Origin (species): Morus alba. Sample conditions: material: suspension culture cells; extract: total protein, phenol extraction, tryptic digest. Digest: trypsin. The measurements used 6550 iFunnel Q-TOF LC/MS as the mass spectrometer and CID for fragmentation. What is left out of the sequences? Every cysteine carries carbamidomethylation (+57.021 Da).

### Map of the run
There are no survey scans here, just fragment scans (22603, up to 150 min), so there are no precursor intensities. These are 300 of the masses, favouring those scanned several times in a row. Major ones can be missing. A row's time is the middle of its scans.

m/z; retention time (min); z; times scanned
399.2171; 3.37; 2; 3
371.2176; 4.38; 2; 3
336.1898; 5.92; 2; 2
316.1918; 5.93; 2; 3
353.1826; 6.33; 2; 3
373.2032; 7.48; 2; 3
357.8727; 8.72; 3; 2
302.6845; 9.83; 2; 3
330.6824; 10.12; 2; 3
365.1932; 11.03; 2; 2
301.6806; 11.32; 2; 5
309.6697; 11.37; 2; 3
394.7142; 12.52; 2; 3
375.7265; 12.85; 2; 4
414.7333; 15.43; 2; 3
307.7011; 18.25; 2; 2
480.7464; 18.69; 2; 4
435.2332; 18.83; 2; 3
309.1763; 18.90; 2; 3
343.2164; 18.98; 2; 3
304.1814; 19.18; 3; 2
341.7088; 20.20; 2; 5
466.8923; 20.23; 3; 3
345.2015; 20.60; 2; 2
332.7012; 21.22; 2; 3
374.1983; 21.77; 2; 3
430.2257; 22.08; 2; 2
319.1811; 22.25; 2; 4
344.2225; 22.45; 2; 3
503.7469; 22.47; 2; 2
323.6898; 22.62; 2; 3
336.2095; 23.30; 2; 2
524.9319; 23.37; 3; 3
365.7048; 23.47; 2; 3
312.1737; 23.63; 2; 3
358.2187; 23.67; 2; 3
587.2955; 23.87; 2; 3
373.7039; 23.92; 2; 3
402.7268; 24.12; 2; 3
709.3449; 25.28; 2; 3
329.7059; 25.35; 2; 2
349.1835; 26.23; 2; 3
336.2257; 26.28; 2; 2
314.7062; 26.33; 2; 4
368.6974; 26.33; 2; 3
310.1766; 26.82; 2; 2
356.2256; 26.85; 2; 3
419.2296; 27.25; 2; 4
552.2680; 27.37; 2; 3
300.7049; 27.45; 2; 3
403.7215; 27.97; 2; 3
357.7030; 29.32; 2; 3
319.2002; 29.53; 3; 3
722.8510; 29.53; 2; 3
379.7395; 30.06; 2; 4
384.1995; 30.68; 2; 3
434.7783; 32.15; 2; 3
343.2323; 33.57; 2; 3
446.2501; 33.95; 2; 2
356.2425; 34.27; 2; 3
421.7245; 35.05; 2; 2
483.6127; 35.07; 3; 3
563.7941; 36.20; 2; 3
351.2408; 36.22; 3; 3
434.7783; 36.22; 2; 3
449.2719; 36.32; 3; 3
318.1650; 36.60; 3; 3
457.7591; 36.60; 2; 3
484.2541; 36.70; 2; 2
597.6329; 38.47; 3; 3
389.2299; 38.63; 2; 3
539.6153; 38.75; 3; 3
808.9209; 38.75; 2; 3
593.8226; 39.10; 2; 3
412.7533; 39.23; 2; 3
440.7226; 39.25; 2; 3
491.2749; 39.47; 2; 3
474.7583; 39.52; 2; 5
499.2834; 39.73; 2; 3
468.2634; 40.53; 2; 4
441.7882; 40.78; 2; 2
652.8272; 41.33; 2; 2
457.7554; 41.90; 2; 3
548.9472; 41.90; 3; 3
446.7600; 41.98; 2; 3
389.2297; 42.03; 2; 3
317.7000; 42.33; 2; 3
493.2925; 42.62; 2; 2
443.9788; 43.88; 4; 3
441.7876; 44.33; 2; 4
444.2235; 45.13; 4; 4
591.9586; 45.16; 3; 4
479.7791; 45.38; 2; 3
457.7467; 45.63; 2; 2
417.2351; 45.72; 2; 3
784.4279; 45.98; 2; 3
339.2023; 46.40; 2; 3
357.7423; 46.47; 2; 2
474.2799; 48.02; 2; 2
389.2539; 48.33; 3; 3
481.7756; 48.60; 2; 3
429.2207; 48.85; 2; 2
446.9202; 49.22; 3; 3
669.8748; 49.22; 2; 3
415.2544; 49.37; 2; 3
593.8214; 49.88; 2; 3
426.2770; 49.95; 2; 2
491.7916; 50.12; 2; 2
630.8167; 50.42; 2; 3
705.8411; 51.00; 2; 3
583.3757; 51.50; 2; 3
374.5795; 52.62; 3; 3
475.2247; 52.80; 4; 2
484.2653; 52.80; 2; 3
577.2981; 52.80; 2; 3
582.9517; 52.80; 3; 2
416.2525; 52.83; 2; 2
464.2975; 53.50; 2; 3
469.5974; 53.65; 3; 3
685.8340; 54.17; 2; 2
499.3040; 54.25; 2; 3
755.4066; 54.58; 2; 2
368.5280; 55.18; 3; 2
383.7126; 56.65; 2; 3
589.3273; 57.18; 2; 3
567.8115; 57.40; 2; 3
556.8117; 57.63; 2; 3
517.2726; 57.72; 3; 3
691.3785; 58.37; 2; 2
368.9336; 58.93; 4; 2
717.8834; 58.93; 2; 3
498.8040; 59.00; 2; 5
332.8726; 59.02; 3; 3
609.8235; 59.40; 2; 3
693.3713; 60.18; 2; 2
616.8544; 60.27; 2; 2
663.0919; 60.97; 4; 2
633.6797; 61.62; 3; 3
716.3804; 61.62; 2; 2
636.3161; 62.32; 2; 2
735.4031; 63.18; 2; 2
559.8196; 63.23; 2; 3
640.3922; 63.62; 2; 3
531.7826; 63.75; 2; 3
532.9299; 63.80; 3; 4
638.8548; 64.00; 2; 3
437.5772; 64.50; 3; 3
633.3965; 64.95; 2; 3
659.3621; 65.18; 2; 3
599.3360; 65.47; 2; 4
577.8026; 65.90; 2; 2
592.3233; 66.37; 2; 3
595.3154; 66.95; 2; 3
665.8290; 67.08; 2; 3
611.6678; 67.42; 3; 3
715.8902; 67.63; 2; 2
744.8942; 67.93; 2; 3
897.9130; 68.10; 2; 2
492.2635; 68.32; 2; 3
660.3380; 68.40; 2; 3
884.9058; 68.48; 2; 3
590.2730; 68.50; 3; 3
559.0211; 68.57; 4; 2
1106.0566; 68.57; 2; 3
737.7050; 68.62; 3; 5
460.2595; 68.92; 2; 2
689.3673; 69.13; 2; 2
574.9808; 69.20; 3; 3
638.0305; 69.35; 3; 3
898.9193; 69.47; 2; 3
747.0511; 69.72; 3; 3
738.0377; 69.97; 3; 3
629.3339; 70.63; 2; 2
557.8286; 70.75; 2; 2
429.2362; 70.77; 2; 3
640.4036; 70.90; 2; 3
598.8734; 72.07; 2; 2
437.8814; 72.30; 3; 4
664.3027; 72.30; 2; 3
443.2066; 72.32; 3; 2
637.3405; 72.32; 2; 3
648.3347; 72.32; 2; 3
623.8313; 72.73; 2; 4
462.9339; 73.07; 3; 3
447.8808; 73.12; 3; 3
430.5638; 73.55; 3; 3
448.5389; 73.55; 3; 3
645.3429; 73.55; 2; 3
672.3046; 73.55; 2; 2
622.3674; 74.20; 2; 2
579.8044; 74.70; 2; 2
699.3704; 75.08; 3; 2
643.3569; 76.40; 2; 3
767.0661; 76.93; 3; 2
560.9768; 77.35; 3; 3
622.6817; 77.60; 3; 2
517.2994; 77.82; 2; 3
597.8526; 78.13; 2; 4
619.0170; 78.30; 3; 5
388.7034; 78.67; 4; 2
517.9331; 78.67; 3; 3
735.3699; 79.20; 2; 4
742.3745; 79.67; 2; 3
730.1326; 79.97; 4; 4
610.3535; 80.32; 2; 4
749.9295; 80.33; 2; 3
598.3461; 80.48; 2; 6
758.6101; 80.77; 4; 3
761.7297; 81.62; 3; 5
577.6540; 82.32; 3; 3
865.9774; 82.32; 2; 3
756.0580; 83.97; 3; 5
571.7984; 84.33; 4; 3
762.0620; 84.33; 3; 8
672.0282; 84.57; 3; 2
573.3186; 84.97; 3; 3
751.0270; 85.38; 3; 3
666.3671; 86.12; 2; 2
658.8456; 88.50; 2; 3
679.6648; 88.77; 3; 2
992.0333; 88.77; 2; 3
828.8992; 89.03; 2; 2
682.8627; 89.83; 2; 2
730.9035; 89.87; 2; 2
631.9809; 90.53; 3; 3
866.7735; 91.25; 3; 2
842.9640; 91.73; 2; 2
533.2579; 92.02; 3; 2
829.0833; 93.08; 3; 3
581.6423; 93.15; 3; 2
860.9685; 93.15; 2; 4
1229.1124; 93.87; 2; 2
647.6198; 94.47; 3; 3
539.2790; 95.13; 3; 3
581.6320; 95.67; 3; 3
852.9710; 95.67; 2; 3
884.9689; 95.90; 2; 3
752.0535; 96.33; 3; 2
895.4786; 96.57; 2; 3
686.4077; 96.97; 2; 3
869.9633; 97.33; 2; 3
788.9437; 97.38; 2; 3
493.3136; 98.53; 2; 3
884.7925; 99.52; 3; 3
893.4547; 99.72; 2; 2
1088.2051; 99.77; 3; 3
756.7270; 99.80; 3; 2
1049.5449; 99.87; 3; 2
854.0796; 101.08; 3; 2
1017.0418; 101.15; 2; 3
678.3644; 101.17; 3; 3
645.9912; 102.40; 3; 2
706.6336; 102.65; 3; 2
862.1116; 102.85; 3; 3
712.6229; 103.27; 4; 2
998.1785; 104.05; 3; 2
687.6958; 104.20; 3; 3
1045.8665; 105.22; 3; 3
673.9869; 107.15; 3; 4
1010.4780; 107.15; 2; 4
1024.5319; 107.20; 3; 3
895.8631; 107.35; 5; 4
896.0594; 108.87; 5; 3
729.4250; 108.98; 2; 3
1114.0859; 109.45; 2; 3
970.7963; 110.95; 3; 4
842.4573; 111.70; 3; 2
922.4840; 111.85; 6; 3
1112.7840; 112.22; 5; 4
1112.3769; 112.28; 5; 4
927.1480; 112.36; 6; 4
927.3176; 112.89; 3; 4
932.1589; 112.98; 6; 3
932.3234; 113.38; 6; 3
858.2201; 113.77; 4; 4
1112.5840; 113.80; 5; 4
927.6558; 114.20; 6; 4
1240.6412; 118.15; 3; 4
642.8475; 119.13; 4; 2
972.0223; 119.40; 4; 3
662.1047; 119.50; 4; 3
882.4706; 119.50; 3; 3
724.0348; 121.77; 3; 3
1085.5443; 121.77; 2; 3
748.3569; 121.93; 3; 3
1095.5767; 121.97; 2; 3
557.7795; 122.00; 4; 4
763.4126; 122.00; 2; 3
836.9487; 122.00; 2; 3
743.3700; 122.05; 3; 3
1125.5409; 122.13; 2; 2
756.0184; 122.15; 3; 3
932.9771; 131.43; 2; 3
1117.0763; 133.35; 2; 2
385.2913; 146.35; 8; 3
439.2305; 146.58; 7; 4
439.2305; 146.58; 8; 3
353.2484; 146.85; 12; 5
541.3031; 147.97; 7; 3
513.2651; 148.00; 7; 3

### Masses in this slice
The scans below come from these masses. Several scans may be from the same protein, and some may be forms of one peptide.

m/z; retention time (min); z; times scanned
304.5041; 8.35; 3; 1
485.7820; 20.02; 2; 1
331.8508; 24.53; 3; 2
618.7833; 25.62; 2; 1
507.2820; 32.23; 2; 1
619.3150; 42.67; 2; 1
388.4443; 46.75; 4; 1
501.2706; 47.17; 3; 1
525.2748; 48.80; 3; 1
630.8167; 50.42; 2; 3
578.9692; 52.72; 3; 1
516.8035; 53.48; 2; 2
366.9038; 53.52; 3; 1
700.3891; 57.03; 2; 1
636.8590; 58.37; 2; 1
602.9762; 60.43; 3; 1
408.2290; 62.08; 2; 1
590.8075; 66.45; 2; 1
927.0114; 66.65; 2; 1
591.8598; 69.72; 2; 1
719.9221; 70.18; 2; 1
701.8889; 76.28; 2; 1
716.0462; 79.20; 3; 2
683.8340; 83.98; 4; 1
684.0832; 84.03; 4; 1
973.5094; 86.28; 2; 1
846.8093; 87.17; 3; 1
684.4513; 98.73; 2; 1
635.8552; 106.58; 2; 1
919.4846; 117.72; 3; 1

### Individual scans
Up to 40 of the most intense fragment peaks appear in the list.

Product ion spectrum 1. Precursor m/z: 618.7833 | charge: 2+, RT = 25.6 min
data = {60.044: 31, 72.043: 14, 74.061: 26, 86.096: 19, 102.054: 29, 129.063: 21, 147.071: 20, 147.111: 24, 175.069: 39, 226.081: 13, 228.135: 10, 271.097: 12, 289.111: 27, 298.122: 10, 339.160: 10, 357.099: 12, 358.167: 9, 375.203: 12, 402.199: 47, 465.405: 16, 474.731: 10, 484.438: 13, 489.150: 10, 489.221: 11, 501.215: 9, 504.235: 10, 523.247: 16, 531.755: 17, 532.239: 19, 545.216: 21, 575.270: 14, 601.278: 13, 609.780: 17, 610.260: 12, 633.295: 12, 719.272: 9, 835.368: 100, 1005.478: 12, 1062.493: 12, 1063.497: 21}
Leading candidate: SSGGLSDDEIEK
Reliability: 0.99
Protein: Heat shock 70 kDa protein, mitochondrial (L484_014800, W9SKK5, Morus notabilis)
Peak annotations:
mz,ion
60.04,a1
86.10,immonium L/I
102.05,immonium E
147.11,y1
175.07,b2
228.14,internal GGL
289.11,b4
402.20,b5
474.73,y8++
489.22,b6
523.25,y10-NH3++
531.76,y10++
575.27,y11++
609.78,precursor-H2O++
610.26,precursor-NH3++
719.27,b8
835.37,y7
1005.48,y9
1062.49,y10

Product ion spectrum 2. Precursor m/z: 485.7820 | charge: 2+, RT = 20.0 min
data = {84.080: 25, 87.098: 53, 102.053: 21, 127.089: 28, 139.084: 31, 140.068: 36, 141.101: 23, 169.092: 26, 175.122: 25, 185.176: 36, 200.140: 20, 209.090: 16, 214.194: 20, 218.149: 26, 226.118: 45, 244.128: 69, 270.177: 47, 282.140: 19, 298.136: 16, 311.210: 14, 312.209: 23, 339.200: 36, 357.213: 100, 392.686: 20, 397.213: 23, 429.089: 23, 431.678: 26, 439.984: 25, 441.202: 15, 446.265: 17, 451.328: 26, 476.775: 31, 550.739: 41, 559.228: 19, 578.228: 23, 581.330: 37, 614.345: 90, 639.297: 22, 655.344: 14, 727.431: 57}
Leading candidate: DKIPAEVAK
Reliability: 0.90
Protein: Heat shock 70 kDa protein, mitochondrial (L484_014800, W9SKK5, Morus notabilis)
Peak annotations:
mz,ion
84.08,immonium K-NH3
102.05,immonium E
200.14,y2-H2O
218.15,y2
226.12,b2-H2O
244.13,b2
298.14,internal PAE
339.20,b3-H2O
357.21,b3
446.27,y4
476.78,precursor-H2O++
614.35,y6
727.43,y7

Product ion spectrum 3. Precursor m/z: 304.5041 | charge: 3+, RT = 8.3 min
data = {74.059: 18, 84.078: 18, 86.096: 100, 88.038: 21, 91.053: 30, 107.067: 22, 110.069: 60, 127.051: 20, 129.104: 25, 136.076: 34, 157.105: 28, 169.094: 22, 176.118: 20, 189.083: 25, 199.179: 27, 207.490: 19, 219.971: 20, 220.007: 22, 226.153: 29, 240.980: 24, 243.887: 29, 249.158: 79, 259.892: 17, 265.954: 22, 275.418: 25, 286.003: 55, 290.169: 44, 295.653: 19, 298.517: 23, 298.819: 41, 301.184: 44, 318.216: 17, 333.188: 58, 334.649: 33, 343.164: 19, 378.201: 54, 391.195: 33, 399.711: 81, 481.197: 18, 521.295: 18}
Leading candidate: LLHDDKK(carb)
Reliability: 0.50
Alternatives: LLHDDK(carb)K [0.40]
These differ only in where the modification sits.
Protein: alpha-mannosidase (L484_008682, W9R0T3, Morus notabilis)
Peak annotations, assuming the first:
mz,ion
86.10,immonium L/I
110.07,immonium H
199.18,a2
301.18,y2-NH3
318.22,y2
334.65,y5-NH3++
343.16,y5++
391.20,y6-NH3++
399.71,y6++

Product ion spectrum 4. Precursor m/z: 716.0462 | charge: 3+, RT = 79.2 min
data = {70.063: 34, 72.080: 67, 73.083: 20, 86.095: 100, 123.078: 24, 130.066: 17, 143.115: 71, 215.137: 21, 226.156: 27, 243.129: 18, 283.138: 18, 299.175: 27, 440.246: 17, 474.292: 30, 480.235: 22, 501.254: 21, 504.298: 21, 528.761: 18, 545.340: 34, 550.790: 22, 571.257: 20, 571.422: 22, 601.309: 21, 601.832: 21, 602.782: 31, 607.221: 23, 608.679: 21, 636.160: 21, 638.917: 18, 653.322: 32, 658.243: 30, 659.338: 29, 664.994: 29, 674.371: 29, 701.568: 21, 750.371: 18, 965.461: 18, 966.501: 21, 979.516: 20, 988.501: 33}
Leading candidate: VAPTYHLYTPSE(me)VEAVISR
Reliability: 0.25
Protein: Proteasome subunit alpha type (L484_024735, W9RD00, Morus notabilis), if the peptide is right
Peak annotations:
mz,ion
70.06,immonium P
72.08,immonium V
86.10,immonium L/I
545.34,y5
550.79,y10++
659.34,y17+++
674.37,y6
979.52,y17-H2O++
988.50,y17++

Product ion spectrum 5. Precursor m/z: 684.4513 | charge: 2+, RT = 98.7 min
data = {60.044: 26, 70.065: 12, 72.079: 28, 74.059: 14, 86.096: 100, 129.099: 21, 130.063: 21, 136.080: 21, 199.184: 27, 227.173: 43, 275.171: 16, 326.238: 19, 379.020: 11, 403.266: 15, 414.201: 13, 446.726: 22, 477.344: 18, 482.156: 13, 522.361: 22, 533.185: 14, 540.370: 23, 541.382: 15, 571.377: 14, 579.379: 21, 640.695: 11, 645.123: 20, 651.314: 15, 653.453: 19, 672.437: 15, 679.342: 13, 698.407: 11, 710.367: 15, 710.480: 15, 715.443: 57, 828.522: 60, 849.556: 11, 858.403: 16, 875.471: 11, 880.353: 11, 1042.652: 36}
Leading candidate: ILVTLLGVLK(carb)QK
Reliability: 0.35
Alternatives: ILVTLIGVLK(carb)QK [0.35]
Leucine and isoleucine cannot be told apart here.
Protein: Acetyl-CoA acetyltransferase 1 (AACT1, A0A1D8KVU8, Morus alba), if the peptide is right
Peak annotations, assuming the first:
mz,ion
72.08,immonium V
74.06,immonium T
86.10,immonium L/I
227.17,b2
275.17,y2
326.24,b3
522.36,b5-H2O
540.37,b5
653.45,b6
698.41,y6-NH3
710.48,b7
715.44,y6
828.52,y7
1042.65,y9

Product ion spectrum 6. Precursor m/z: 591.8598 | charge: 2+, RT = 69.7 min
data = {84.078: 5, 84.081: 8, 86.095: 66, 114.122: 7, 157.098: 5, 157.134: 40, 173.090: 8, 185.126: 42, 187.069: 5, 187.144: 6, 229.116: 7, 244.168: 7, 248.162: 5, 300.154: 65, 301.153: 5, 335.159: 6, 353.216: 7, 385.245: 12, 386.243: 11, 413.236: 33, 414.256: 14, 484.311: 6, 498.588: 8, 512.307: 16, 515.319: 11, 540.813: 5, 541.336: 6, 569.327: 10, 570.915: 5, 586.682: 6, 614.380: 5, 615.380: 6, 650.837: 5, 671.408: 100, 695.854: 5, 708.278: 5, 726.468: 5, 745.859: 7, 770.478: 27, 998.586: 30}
Leading candidate: LADLVGVTLGPK
Reliability: 0.99
Protein: RuBisCO large subunit-binding protein subunit beta (L484_002945, W9QWD3, Morus notabilis)
Peak annotations:
mz,ion
84.08,immonium K-NH3
86.10,immonium L/I
157.10,internal VG
157.13,a2
185.13,b2
229.12,internal DL
244.17,y2
300.15,b3
385.25,a4
413.24,b4
484.31,a5
512.31,b5
515.32,y5
541.34,a6
569.33,b6
614.38,y6
671.41,y7
770.48,y8
998.59,y10

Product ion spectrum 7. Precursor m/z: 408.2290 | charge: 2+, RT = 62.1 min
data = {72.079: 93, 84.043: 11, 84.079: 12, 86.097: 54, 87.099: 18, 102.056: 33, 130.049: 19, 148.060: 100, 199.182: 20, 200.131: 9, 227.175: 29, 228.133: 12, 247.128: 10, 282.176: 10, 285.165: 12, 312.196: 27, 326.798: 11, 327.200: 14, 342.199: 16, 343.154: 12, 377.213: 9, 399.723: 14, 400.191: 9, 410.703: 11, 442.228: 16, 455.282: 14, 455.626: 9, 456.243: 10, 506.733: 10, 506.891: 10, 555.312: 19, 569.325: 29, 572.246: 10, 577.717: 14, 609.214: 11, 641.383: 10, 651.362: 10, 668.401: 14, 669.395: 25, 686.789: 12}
Leading candidate: ILDINVE
Reliability: 0.98
Protein: SHSP domain-containing protein (L484_027612, W9RCI5, Morus notabilis)
Peak annotations:
mz,ion
72.08,immonium V
84.04,immonium E-H2O
86.10,immonium L/I
102.06,immonium E
130.05,y1-H2O
148.06,y1
199.18,a2
227.18,b2
228.13,internal IN
247.13,y2
327.20,internal INV
342.20,b3
343.15,y3-H2O
399.72,precursor-NH3++
442.23,internal DINV
455.28,b4
456.24,y4-H2O
569.33,b5
572.25,y5-NH3
651.36,b6-NH3
668.40,b6

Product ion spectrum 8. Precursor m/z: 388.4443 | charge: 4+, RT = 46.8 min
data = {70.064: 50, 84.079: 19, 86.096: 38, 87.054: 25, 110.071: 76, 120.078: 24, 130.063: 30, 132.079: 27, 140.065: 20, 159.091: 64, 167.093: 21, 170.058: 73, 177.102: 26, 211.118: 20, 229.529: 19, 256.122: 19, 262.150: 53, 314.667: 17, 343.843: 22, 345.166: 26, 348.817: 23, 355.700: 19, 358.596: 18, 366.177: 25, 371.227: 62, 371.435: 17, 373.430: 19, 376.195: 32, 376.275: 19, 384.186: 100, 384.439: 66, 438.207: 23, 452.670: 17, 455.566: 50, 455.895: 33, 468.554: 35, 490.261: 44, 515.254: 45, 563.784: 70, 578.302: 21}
Leading candidate: WTHPPFSAHLDSR
Reliability: 0.90
Protein: Peptidase M20 dimerisation domain-containing protein (L484_002939, W9R3V0, Morus notabilis)
Peak annotations:
mz,ion
70.06,immonium P
86.10,immonium L/I
110.07,immonium H
120.08,immonium F
159.09,immonium W
262.15,y2
343.84,y9+++
366.18,internal HLD
376.20,y10+++
384.19,precursor-NH3++++
384.44,precursor-NH3++++ M+1
455.57,y12+++
490.26,y4
515.25,y9++
563.78,y10++

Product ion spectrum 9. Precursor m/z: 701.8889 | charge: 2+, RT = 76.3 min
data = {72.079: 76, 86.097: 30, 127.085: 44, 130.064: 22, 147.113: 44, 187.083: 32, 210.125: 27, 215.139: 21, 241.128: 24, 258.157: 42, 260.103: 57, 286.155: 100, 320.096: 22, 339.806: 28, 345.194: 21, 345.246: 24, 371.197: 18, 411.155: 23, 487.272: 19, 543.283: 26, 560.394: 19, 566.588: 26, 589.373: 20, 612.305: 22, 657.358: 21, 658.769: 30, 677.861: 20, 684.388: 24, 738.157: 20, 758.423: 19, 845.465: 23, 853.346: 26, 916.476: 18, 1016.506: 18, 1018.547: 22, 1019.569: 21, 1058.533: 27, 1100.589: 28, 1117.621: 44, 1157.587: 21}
Leading candidate: VWVEEK(carb)MLVVK
Reliability: 0.75
Protein: SHSP domain-containing protein (L484_027612, W9RCI5, Morus notabilis), if the peptide is right
Peak annotations:
mz,ion
72.08,immonium V
86.10,immonium L/I
147.11,y1
258.16,a2
286.16,b2
345.25,y3
589.37,y5
1018.55,y8
1058.53,b8
1100.59,y9-NH3
1117.62,y9
1157.59,b9

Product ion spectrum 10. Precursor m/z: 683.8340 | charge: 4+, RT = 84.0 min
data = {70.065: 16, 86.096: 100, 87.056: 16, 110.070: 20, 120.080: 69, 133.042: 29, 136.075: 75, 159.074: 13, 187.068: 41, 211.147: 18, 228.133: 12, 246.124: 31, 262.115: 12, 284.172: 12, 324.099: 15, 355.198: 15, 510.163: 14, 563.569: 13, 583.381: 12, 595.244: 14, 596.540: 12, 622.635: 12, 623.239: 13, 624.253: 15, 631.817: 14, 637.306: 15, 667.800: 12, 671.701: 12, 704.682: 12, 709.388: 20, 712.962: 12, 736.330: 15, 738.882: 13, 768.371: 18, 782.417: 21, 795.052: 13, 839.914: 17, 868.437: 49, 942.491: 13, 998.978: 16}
Leading candidate: DAYCLLNFGDSITTDHISPAGSIHK
Reliability: 0.99
Protein: Aconitate hydratase (L484_001993, W9RLC6, Morus notabilis)
Peak annotations:
mz,ion
70.07,immonium P
86.10,immonium L/I
87.06,immonium N
110.07,immonium H
120.08,immonium F
133.04,immonium C(cam)
136.08,immonium Y
159.07,a2
187.07,b2
228.13,internal LN
262.12,internal NF
284.17,y2
324.10,internal YC
355.20,y7++
510.16,b4
595.24,a5
596.54,y22++++
623.24,b5
631.82,y12++
637.31,y23++++
709.39,y7
736.33,b6
738.88,y14++
782.42,y15++
795.05,y22+++
839.91,y16++
868.44,y17++
998.98,y19++

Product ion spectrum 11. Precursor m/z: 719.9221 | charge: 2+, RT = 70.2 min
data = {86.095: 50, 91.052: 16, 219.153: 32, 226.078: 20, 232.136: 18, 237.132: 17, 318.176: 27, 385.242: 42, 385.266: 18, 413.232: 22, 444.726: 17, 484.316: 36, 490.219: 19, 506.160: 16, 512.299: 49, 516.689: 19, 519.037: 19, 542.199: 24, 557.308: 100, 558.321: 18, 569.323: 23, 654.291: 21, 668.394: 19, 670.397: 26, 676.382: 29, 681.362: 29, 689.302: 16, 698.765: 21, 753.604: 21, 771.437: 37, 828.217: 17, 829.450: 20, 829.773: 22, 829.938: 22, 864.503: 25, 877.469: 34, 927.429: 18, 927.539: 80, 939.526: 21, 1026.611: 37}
Relative to scan 6, this peptide measures about 256.12 Da heavier. Shared peaks include that scan's b4, b5 and b6. Shifted by that mass: that scan's y5 to 771.44 (y7 here), y7 to 927.54 (y9 here), y8 to 1026.61 (y10 here).
Leading candidate: LADLVGVTLGPK(carb)GR
Reliability: 0.90
Protein: RuBisCO large subunit-binding protein subunit beta (L484_002945, W9QWD3, Morus notabilis)
Peak annotations:
mz,ion
86.10,immonium L/I
232.14,y2
385.24,a4
413.23,b4
512.30,b5
557.31,y5
569.32,b6
668.39,b7
670.40,y6
771.44,y7
864.50,b9-H2O
927.54,y9
939.53,b10
1026.61,y10

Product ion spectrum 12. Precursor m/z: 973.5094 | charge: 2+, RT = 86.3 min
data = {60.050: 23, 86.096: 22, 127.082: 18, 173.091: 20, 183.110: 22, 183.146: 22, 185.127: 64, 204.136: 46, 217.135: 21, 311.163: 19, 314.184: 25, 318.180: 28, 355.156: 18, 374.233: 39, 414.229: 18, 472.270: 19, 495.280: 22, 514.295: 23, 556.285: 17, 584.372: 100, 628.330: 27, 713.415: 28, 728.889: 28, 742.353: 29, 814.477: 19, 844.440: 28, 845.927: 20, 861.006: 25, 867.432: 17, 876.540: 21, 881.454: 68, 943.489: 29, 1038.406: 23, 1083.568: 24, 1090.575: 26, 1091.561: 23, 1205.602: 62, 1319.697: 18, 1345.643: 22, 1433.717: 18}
Leading candidate: ALAGTVDIDFETEPIGLGK
Reliability: 0.99
Protein: a variant or close relative of Aconitate hydratase (L484_001993, W9RLC6, Morus notabilis)
Peak annotations:
mz,ion
86.10,immonium L/I
185.13,b2
204.14,y2
374.23,y4
414.23,b5
584.37,y6
628.33,b7
713.42,y7
814.48,y8
845.93,y16++
881.45,y17++
1090.58,y10
1205.60,y11
1433.72,y13

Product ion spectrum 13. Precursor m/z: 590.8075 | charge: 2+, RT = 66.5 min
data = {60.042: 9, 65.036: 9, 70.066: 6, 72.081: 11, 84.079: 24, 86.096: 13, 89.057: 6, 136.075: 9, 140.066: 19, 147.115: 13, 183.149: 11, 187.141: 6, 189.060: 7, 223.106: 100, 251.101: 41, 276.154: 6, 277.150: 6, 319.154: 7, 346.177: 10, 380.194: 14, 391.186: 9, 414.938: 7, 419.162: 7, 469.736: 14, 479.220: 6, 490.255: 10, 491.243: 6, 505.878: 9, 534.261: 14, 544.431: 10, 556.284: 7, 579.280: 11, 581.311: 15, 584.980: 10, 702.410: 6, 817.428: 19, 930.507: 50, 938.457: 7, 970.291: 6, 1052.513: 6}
Leading candidate: SYLDLVVDEK
Reliability: 0.99
Protein: Putative 26S proteasome non-ATPase regulatory subunit 7 (L484_026375, W9R630, Morus notabilis)
Peak annotations:
mz,ion
72.08,immonium V
86.10,immonium L/I
136.08,immonium Y
147.12,y1
223.11,a2
251.10,b2
276.15,y2
346.18,b3-H2O
391.19,y3
479.22,b4
490.26,y4
702.41,y6
817.43,y7
930.51,y8

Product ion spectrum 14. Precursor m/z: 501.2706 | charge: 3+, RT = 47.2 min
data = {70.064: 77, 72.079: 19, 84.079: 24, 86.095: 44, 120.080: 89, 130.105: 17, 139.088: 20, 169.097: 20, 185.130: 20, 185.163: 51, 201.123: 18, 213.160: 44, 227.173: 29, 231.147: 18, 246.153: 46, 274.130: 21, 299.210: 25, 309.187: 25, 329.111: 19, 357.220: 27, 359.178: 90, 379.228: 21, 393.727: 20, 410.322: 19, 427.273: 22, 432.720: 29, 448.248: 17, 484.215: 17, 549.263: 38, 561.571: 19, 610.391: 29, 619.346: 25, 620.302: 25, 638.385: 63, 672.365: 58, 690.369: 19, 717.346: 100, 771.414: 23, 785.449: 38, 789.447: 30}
Leading candidate: LGKPEIFPASTDAR
Reliability: 0.90
Protein: Peptidase M20 dimerisation domain-containing protein (L484_002939, W9R3V0, Morus notabilis)
Peak annotations:
mz,ion
70.06,immonium P
86.10,immonium L/I
120.08,immonium F
169.10,internal PA
246.15,y2
299.21,b3
359.18,y7++
379.23,b4-NH3
432.72,y8++
549.26,y5
610.39,a6
620.30,y6
638.39,b6
717.35,y7
785.45,b7

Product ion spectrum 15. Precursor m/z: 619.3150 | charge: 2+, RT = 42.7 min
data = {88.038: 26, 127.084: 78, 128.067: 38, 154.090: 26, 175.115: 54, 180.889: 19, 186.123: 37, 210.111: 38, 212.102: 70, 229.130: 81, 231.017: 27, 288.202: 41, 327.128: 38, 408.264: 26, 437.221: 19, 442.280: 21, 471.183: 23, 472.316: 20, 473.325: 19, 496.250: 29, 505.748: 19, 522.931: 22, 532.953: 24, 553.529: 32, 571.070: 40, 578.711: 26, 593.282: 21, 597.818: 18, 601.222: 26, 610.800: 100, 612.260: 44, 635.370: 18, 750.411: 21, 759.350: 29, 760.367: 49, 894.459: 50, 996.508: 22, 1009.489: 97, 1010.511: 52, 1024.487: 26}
Leading candidate: GK(carb)DGSDYIALR
Reliability: 0.70
Alternatives: (carb)-GKDGSDYIALR [0.20]
These differ only in where the modification sits.
Protein: 20 kDa chaperonin, chloroplastic (L484_004086, W9R4V1, Morus notabilis)
Peak annotations, assuming the first:
mz,ion
88.04,immonium D
175.12,y1
212.10,b2-NH3
229.13,b2
288.20,y2
327.13,b3-NH3
471.18,b5-NH3
472.32,y4
496.25,y9-H2O++
610.80,precursor-NH3++
750.41,y6
894.46,y8
1009.49,y9

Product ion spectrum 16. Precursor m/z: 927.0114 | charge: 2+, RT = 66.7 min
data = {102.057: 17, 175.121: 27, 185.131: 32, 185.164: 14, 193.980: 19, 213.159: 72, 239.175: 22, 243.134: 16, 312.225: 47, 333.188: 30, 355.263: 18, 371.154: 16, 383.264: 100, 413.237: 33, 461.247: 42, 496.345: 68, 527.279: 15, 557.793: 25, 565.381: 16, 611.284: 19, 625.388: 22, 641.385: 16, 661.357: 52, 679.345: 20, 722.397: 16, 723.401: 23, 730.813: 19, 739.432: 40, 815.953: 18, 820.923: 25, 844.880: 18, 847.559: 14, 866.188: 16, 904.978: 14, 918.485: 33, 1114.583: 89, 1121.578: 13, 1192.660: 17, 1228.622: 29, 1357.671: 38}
Leading candidate: VIVAIENPQDITVQSAR
Reliability: 0.99
Protein: Small ribosomal subunit protein uS2 (L484_003583, W9RF52, Morus notabilis)
Peak annotations:
mz,ion
175.12,y1
185.16,a2
213.16,b2
243.13,internal IE
312.23,b3
333.19,y3
383.26,b4
413.24,internal VAIE
461.25,y4
496.35,b5
557.79,y10++
625.39,b6
661.36,y6
679.35,y12++
722.40,b7-NH3
739.43,b7
820.92,y15++
918.49,precursor-NH3++
1114.58,y10
1192.66,b11
1228.62,y11
1357.67,y12

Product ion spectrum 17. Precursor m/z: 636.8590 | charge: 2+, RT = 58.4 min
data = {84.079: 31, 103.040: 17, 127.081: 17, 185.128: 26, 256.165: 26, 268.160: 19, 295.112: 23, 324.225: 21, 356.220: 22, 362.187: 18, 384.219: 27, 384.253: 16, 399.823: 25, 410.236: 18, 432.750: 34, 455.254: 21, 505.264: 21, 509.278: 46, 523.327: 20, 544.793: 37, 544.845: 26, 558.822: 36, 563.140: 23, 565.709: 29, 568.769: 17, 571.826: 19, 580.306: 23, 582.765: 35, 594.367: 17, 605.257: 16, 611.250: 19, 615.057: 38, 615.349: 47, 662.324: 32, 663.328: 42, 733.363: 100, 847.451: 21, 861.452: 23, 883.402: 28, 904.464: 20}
Leading candidate: IAALK(carb)APGFGER
Reliability: 0.60
Protein: RuBisCO large subunit-binding protein subunit beta (L484_002945, W9QWD3, Morus notabilis), if the peptide is right
Peak annotations:
mz,ion
185.13,b2
256.17,b3
509.28,y9++
523.33,b5-NH3
544.79,y10++
580.31,y11++
594.37,b6-NH3
662.32,y6
733.36,y7
904.46,y8

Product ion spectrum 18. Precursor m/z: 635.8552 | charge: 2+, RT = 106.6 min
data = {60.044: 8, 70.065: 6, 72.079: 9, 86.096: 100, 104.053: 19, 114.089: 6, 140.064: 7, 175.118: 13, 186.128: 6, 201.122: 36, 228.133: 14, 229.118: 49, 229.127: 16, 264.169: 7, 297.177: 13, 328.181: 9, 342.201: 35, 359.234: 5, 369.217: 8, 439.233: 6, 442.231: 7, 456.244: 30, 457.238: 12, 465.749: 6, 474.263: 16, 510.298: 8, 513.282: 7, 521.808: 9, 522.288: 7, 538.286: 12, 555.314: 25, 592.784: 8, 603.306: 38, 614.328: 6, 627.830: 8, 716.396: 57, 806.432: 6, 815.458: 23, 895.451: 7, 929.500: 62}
Leading candidate: DLINVLEDAIR
Reliability: 0.99
Protein: RuBisCO large subunit-binding protein subunit beta (L484_002945, W9QWD3, Morus notabilis)
Peak annotations:
mz,ion
72.08,immonium V
86.10,immonium L/I
175.12,y1
201.12,a2
228.13,internal IN
229.12,b2
342.20,b3
359.23,y3
456.24,b4
457.24,y4-NH3
474.26,y4
513.28,y9-NH3++
538.29,b5-NH3
555.31,b5
603.31,y5
716.40,y6
815.46,y7
929.50,y8

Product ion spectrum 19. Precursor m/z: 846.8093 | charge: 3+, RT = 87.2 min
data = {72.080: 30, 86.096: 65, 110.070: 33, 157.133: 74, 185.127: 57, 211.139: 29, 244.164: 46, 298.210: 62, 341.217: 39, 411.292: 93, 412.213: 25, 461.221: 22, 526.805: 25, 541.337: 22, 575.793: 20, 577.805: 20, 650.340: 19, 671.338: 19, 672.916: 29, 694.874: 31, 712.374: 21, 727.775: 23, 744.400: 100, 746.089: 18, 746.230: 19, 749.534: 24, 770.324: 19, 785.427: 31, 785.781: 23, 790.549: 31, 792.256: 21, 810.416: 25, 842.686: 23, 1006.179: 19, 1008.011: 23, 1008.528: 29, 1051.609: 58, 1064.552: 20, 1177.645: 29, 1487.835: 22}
Leading candidate: SILIISGHWE(me)THVPTVNVISPPK
Reliability: 0.30
Protein: 4,5-DOPA dioxygenase extradiol-like protein (L484_012676, W9QMN9, Morus notabilis), if the peptide is right
Peak annotations:
mz,ion
72.08,immonium V
86.10,immonium L/I
110.07,immonium H
244.16,y2
341.22,y3
541.34,y5
694.87,b12++
744.40,b13++
1051.61,y10

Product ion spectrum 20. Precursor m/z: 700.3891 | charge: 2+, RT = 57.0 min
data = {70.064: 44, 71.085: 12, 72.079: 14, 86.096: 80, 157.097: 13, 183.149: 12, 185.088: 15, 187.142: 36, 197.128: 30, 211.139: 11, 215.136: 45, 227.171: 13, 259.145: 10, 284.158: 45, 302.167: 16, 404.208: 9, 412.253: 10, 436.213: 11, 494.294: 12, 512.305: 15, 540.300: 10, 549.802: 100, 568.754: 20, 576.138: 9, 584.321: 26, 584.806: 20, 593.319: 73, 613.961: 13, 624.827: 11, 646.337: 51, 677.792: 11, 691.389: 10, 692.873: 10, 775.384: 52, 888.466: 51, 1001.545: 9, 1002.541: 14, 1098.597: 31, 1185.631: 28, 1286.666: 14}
Leading candidate: ITSPLLEPSSVEK
Reliability: 0.99
Protein: Proteasome subunit alpha type (L484_024735, W9RD00, Morus notabilis)
Peak annotations:
mz,ion
70.06,immonium P
72.08,immonium V
86.10,immonium L/I
187.14,a2
197.13,b2-H2O
215.14,b2
284.16,b3-H2O
302.17,b3
494.29,b5-H2O
512.31,b5
549.80,y10++
584.32,y11-H2O++
584.81,y11-NH3++
593.32,y11++
646.34,y6
775.38,y7
888.47,y8
1001.55,y9
1098.60,y10
1185.63,y11
1286.67,y12

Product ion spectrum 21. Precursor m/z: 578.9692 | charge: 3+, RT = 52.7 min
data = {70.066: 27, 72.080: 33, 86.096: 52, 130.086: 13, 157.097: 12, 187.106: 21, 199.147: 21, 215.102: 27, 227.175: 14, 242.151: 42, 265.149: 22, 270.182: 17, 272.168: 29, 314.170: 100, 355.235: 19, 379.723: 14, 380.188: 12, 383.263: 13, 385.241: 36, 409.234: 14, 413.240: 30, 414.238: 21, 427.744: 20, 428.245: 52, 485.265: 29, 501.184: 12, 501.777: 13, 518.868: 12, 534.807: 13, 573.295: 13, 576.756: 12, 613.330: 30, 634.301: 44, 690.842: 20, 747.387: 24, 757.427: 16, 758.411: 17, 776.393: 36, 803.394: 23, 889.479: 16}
Leading candidate: IQLIPQHLQEGDESK
Reliability: 0.60
Protein: Far upstream element-binding protein 3 (L484_026110, W9RG82, Morus notabilis), if the peptide is right
Peak annotations:
mz,ion
70.07,immonium P
86.10,immonium L/I
130.09,y1-NH3
242.15,b2
355.24,b3
573.30,precursor-NH3+++
634.30,y11++
690.84,y12++
747.39,y13++

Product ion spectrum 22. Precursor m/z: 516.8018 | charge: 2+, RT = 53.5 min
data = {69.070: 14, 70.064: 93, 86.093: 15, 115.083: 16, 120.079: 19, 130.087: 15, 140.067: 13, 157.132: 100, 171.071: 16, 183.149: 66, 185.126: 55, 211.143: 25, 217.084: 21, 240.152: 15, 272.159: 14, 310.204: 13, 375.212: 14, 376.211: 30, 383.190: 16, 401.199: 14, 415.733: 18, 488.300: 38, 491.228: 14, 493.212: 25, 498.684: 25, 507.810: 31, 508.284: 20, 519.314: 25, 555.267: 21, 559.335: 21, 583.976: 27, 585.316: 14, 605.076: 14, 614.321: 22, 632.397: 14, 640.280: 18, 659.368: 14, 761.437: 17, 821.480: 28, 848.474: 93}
Leading candidate: ALSELASTLK
Reliability: 0.99
Protein: Glycosyltransferase (L484_018527, W9S3Q8, Morus notabilis)
Peak annotations:
mz,ion
86.09,immonium L/I
130.09,y1-NH3
157.13,a2
185.13,b2
272.16,b3
383.19,b4-H2O
401.20,b4
415.73,y8-H2O++
508.28,precursor-NH3++
519.31,y5
585.32,b6
632.40,y6
761.44,y7
848.47,y8

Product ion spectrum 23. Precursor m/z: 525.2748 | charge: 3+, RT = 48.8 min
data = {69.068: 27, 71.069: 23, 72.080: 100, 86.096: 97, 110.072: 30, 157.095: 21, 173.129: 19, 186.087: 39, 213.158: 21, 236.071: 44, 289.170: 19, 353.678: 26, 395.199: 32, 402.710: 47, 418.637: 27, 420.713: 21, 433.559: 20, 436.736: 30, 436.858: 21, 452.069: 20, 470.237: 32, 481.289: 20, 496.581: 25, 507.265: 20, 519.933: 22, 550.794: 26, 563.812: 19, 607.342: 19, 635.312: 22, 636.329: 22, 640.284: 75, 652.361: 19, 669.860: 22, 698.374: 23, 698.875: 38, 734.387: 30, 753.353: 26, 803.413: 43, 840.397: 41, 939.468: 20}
Leading candidate: VNVHGGAVSLGHPLGC
Reliability: 0.75
Protein: Acetyl-CoA acetyltransferase 1 (AACT1, A0A1D8KVU8, Morus alba), if the peptide is right
Peak annotations:
mz,ion
72.08,immonium V
86.10,immonium L/I
110.07,immonium H
186.09,internal GGA
236.07,y2
395.20,internal SLGH
470.24,y9++
507.27,b5
640.28,y6
669.86,b14++
698.37,b15++
698.88,b15++ M+1
734.39,b8
803.41,b9-H2O
840.40,y8
939.47,y9

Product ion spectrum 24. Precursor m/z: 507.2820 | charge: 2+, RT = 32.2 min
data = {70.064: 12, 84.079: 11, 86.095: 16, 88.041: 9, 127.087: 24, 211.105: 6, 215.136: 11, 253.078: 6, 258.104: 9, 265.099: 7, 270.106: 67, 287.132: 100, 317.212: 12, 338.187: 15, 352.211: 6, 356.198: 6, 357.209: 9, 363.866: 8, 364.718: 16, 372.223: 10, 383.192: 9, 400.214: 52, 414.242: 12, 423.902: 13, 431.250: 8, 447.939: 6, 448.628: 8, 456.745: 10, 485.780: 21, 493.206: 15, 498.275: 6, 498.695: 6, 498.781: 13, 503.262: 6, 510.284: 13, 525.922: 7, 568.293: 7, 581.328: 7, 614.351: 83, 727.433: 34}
Leading candidate: no reliable match

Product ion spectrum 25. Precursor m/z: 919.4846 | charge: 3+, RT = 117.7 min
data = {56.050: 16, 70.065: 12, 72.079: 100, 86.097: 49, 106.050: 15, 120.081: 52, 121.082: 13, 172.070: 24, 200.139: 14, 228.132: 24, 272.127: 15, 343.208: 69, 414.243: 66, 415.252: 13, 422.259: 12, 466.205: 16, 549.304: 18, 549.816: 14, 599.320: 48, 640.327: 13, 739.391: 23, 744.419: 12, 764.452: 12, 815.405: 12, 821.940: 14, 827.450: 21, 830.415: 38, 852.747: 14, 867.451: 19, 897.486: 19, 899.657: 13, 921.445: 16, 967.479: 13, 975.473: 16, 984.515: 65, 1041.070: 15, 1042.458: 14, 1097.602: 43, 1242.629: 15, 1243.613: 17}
Leading candidate: AGVDPSLVQEVFFGNVLSANLGQAPAR
Reliability: 0.90
Protein: Acetyl-CoA acetyltransferase 1 (AACT1, A0A1D8KVU8, Morus alba)
Peak annotations:
mz,ion
70.07,immonium P
72.08,immonium V
86.10,immonium L/I
120.08,immonium F
172.07,internal GN
200.14,a3
228.13,b3
343.21,y3
414.24,y4
466.21,internal FFGN
549.30,y11++
599.32,y6
640.33,b7
739.39,b8
867.45,b9
897.49,y9
967.48,y10-NH3
984.52,y10
1097.60,y11
1242.63,b12

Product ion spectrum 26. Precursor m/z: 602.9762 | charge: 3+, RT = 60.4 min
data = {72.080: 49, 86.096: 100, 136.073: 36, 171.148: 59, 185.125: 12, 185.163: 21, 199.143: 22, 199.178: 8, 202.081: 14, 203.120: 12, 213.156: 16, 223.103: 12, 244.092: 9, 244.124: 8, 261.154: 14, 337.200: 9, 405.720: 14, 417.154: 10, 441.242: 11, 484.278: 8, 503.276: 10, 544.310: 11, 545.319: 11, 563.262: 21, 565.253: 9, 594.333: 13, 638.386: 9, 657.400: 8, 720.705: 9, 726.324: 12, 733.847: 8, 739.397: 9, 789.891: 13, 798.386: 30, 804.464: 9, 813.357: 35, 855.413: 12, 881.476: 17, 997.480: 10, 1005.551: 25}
Leading candidate: IINEPTAAALSYGMNNK
Reliability: 0.99
Protein: Heat shock 70 kDa protein, mitochondrial (L484_014800, W9SKK5, Morus notabilis)
Peak annotations:
mz,ion
86.10,immonium L/I
136.07,immonium Y
199.18,a2
261.15,y2
417.15,internal GMNN
563.26,y5
726.32,y6
733.85,y14++
739.40,b7
813.36,y7
881.48,b9
997.48,y9

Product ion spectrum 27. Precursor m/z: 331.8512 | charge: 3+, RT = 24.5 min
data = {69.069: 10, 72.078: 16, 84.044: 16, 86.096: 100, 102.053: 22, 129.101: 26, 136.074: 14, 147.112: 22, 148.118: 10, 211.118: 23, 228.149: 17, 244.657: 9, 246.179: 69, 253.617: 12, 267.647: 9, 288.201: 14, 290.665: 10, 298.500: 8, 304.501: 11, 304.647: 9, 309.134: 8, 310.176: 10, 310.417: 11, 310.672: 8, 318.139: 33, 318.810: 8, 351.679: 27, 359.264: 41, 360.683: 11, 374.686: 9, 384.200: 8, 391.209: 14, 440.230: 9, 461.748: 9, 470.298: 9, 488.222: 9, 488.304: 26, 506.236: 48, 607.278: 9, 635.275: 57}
Leading candidate: KM(ox)VMEIVK
Reliability: 0.70
Alternatives: KMVM(ox)EIVK [0.20]
These differ only in where the modification sits.
Protein: glucomannan 4-beta-mannosyltransferase (L484_003290, W9QH97, Morus notabilis)
Peak annotations, assuming the first:
mz,ion
72.08,immonium V
84.04,immonium E-H2O
86.10,immonium L/I
102.05,immonium E
129.10,y1-H2O
147.11,y1
244.66,y4++
246.18,y2
310.18,y5++
359.26,y3
374.69,b6++
470.30,y4-H2O
488.30,y4
506.24,b4
635.28,b5

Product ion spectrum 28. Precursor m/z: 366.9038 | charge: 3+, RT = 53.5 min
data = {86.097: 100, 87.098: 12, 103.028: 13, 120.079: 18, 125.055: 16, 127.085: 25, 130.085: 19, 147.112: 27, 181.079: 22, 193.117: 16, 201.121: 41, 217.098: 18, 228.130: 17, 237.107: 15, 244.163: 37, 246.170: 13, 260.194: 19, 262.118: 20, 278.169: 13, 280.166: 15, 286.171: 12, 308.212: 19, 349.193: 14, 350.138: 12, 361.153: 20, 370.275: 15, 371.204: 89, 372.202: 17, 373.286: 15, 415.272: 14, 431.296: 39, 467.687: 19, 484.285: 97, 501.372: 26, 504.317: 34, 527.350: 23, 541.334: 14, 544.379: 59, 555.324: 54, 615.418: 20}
Leading candidate: ALADLALK(carb)LK
Reliability: 0.90
Protein: Glycosyltransferase (L484_018518, W9SSJ3, Morus notabilis)
Peak annotations:
mz,ion
86.10,immonium L/I
87.10,immonium L/I M+1
130.09,y1-NH3
147.11,y1
260.19,y2
308.21,y5++
431.30,y3
484.29,b5
527.35,y4-NH3
544.38,y4
555.32,b6
615.42,y5

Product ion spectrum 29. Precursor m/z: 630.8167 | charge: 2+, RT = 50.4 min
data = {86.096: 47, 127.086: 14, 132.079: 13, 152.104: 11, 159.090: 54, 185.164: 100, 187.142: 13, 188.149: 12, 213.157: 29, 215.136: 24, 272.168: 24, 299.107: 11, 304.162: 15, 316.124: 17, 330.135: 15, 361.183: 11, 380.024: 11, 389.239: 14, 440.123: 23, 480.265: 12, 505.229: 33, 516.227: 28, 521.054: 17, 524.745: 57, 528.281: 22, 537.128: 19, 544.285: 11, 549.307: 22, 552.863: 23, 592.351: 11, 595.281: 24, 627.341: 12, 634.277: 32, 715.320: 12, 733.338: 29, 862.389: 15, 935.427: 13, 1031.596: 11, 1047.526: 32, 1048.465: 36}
Leading candidate: LVWEVEGSGER
Reliability: 0.99
Protein: alpha-mannosidase (L484_008682, W9R0T3, Morus notabilis)
Peak annotations:
mz,ion
86.10,immonium L/I
159.09,immonium W
185.16,a2
213.16,b2
304.16,y2
361.18,y3
505.23,y5
516.23,y9-NH3++
524.75,y9++
528.28,b4
627.34,b5
634.28,y6
733.34,y7
862.39,y8
1048.47,y9

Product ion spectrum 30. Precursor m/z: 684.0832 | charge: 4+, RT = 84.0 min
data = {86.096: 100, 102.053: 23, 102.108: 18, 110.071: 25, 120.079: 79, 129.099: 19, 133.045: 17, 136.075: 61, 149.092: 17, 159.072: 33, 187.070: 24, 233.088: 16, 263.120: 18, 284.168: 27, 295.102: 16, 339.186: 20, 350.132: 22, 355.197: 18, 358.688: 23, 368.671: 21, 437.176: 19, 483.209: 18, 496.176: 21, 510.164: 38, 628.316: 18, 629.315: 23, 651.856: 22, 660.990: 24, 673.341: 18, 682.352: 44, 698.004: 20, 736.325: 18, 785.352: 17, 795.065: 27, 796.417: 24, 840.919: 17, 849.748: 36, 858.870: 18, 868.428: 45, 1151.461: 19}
Leading candidate: DAYCLLNFGDSITTDHISPAGSIHK via the M+1 peak
Reliability: 0.90
Protein: Aconitate hydratase (L484_001993, W9RLC6, Morus notabilis)
Peak annotations:
mz,ion
86.10,immonium L/I
110.07,immonium H
120.08,immonium F
136.08,immonium Y
159.07,a2
187.07,b2
284.17,y2
350.13,b3
355.20,y7++
510.16,b4
628.32,y18+++
673.34,y13-H2O++
682.35,y13++
736.33,b6
795.07,y22+++
796.42,y8
868.43,y17++
1151.46,b10-H2O

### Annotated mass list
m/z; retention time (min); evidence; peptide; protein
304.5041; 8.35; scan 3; LLHDDKK(carb) (site uncertain); alpha-mannosidase (W9R0T3)
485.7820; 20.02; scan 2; DKIPAEVAK; Heat shock 70 kDa protein, mitochondrial (W9SKK5)
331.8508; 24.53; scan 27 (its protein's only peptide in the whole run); KM(ox)VMEIVK (site uncertain); glucomannan 4-beta-mannosyltransferase (W9QH97) (rests on one peptide)
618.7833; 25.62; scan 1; SSGGLSDDEIEK; Heat shock 70 kDa protein, mitochondrial (W9SKK5)
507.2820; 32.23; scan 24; unlabelled; -
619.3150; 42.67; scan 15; GK(carb)DGSDYIALR (site uncertain); 20 kDa chaperonin, chloroplastic (W9R4V1)
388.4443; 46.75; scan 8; WTHPPFSAHLDSR; Peptidase M20 dimerisation domain-containing protein (W9R3V0)
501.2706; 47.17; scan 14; LGKPEIFPASTDAR; Peptidase M20 dimerisation domain-containing protein (W9R3V0)
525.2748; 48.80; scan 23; VNVHGGAVSLGHPLGC (uncertain); AACT1, if the peptide is right
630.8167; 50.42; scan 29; LVWEVEGSGER; alpha-mannosidase (W9R0T3)
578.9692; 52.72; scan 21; IQLIPQHLQEGDESK (uncertain); Far upstream element-binding protein 3 (W9RG82), if the peptide is right
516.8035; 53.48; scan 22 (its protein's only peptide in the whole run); ALSELASTLK; Glycosyltransferase (W9S3Q8) (rests on one peptide)
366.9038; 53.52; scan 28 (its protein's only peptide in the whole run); ALADLALK(carb)LK; Glycosyltransferase (W9SSJ3) (rests on one peptide)
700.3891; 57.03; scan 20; ITSPLLEPSSVEK; Proteasome subunit alpha type (W9RD00)
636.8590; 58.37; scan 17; IAALK(carb)APGFGER (uncertain); RuBisCO large subunit-binding protein subunit beta (W9QWD3), if the peptide is right
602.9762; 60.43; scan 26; IINEPTAAALSYGMNNK; Heat shock 70 kDa protein, mitochondrial (W9SKK5)
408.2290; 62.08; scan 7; ILDINVE; SHSP domain-containing protein (W9RCI5)
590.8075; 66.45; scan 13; SYLDLVVDEK; Putative 26S proteasome non-ATPase regulatory subunit 7 (W9R630)
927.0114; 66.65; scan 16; VIVAIENPQDITVQSAR; Small ribosomal subunit protein uS2 (W9RF52)
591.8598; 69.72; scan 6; LADLVGVTLGPK; RuBisCO large subunit-binding protein subunit beta (W9QWD3)
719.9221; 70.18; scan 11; LADLVGVTLGPK(carb)GR; RuBisCO large subunit-binding protein subunit beta (W9QWD3)
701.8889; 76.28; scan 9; VWVEEK(carb)MLVVK (uncertain); SHSP domain-containing protein (W9RCI5), if the peptide is right
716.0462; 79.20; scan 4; VAPTYHLYTPSE(me)VEAVISR (only a guess); Proteasome subunit alpha type (W9RD00), if the peptide is right
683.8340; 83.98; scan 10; DAYCLLNFGDSITTDHISPAGSIHK; Aconitate hydratase (W9RLC6)
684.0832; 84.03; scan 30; DAYCLLNFGDSITTDHISPAGSIHK via the M+1 peak; Aconitate hydratase (W9RLC6)
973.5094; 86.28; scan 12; ALAGTVDIDFETEPIGLGK; a variant or close relative of Aconitate hydratase (W9RLC6)
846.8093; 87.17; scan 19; SILIISGHWE(me)THVPTVNVISPPK (only a guess); 4,5-DOPA dioxygenase extradiol-like protein (W9QMN9), if the peptide is right
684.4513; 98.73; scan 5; ILVTLLGVLK(carb)QK (only a guess); AACT1, if the peptide is right
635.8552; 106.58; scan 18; DLINVLEDAIR; RuBisCO large subunit-binding protein subunit beta (W9QWD3)
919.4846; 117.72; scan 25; AGVDPSLVQEVFFGNVLSANLGQAPAR; AACT1

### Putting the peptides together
- Scans 1, 2 and 26: 3 peptides of Heat shock 70 kDa protein, mitochondrial (L484_014800, W9SKK5, Morus notabilis). These scans cover residues 215-231, 541-552 and 593-601 of its 669 residues.
- Scans 3 and 29: 2 peptides of alpha-mannosidase (L484_008682, W9R0T3, Morus notabilis). These scans cover residues 687-693 and 843-853 of its 891 residues.
- Scans 6, 11 and 18: 3 peptides of RuBisCO large subunit-binding protein subunit beta (L484_002945, W9QWD3, Morus notabilis). These scans cover residues 81-94 and 289-299 of its 769 residues. Scan 17 may belong here too.
- Scans 8 and 14: 2 peptides of Peptidase M20 dimerisation domain-containing protein (L484_002939, W9R3V0, Morus notabilis). These scans cover residues 115-127 and 392-405 of its 469 residues.
- Scans 10, 12 and 30: 2 peptides of Aconitate hydratase (L484_001993, W9RLC6, Morus notabilis) or of its close relatives.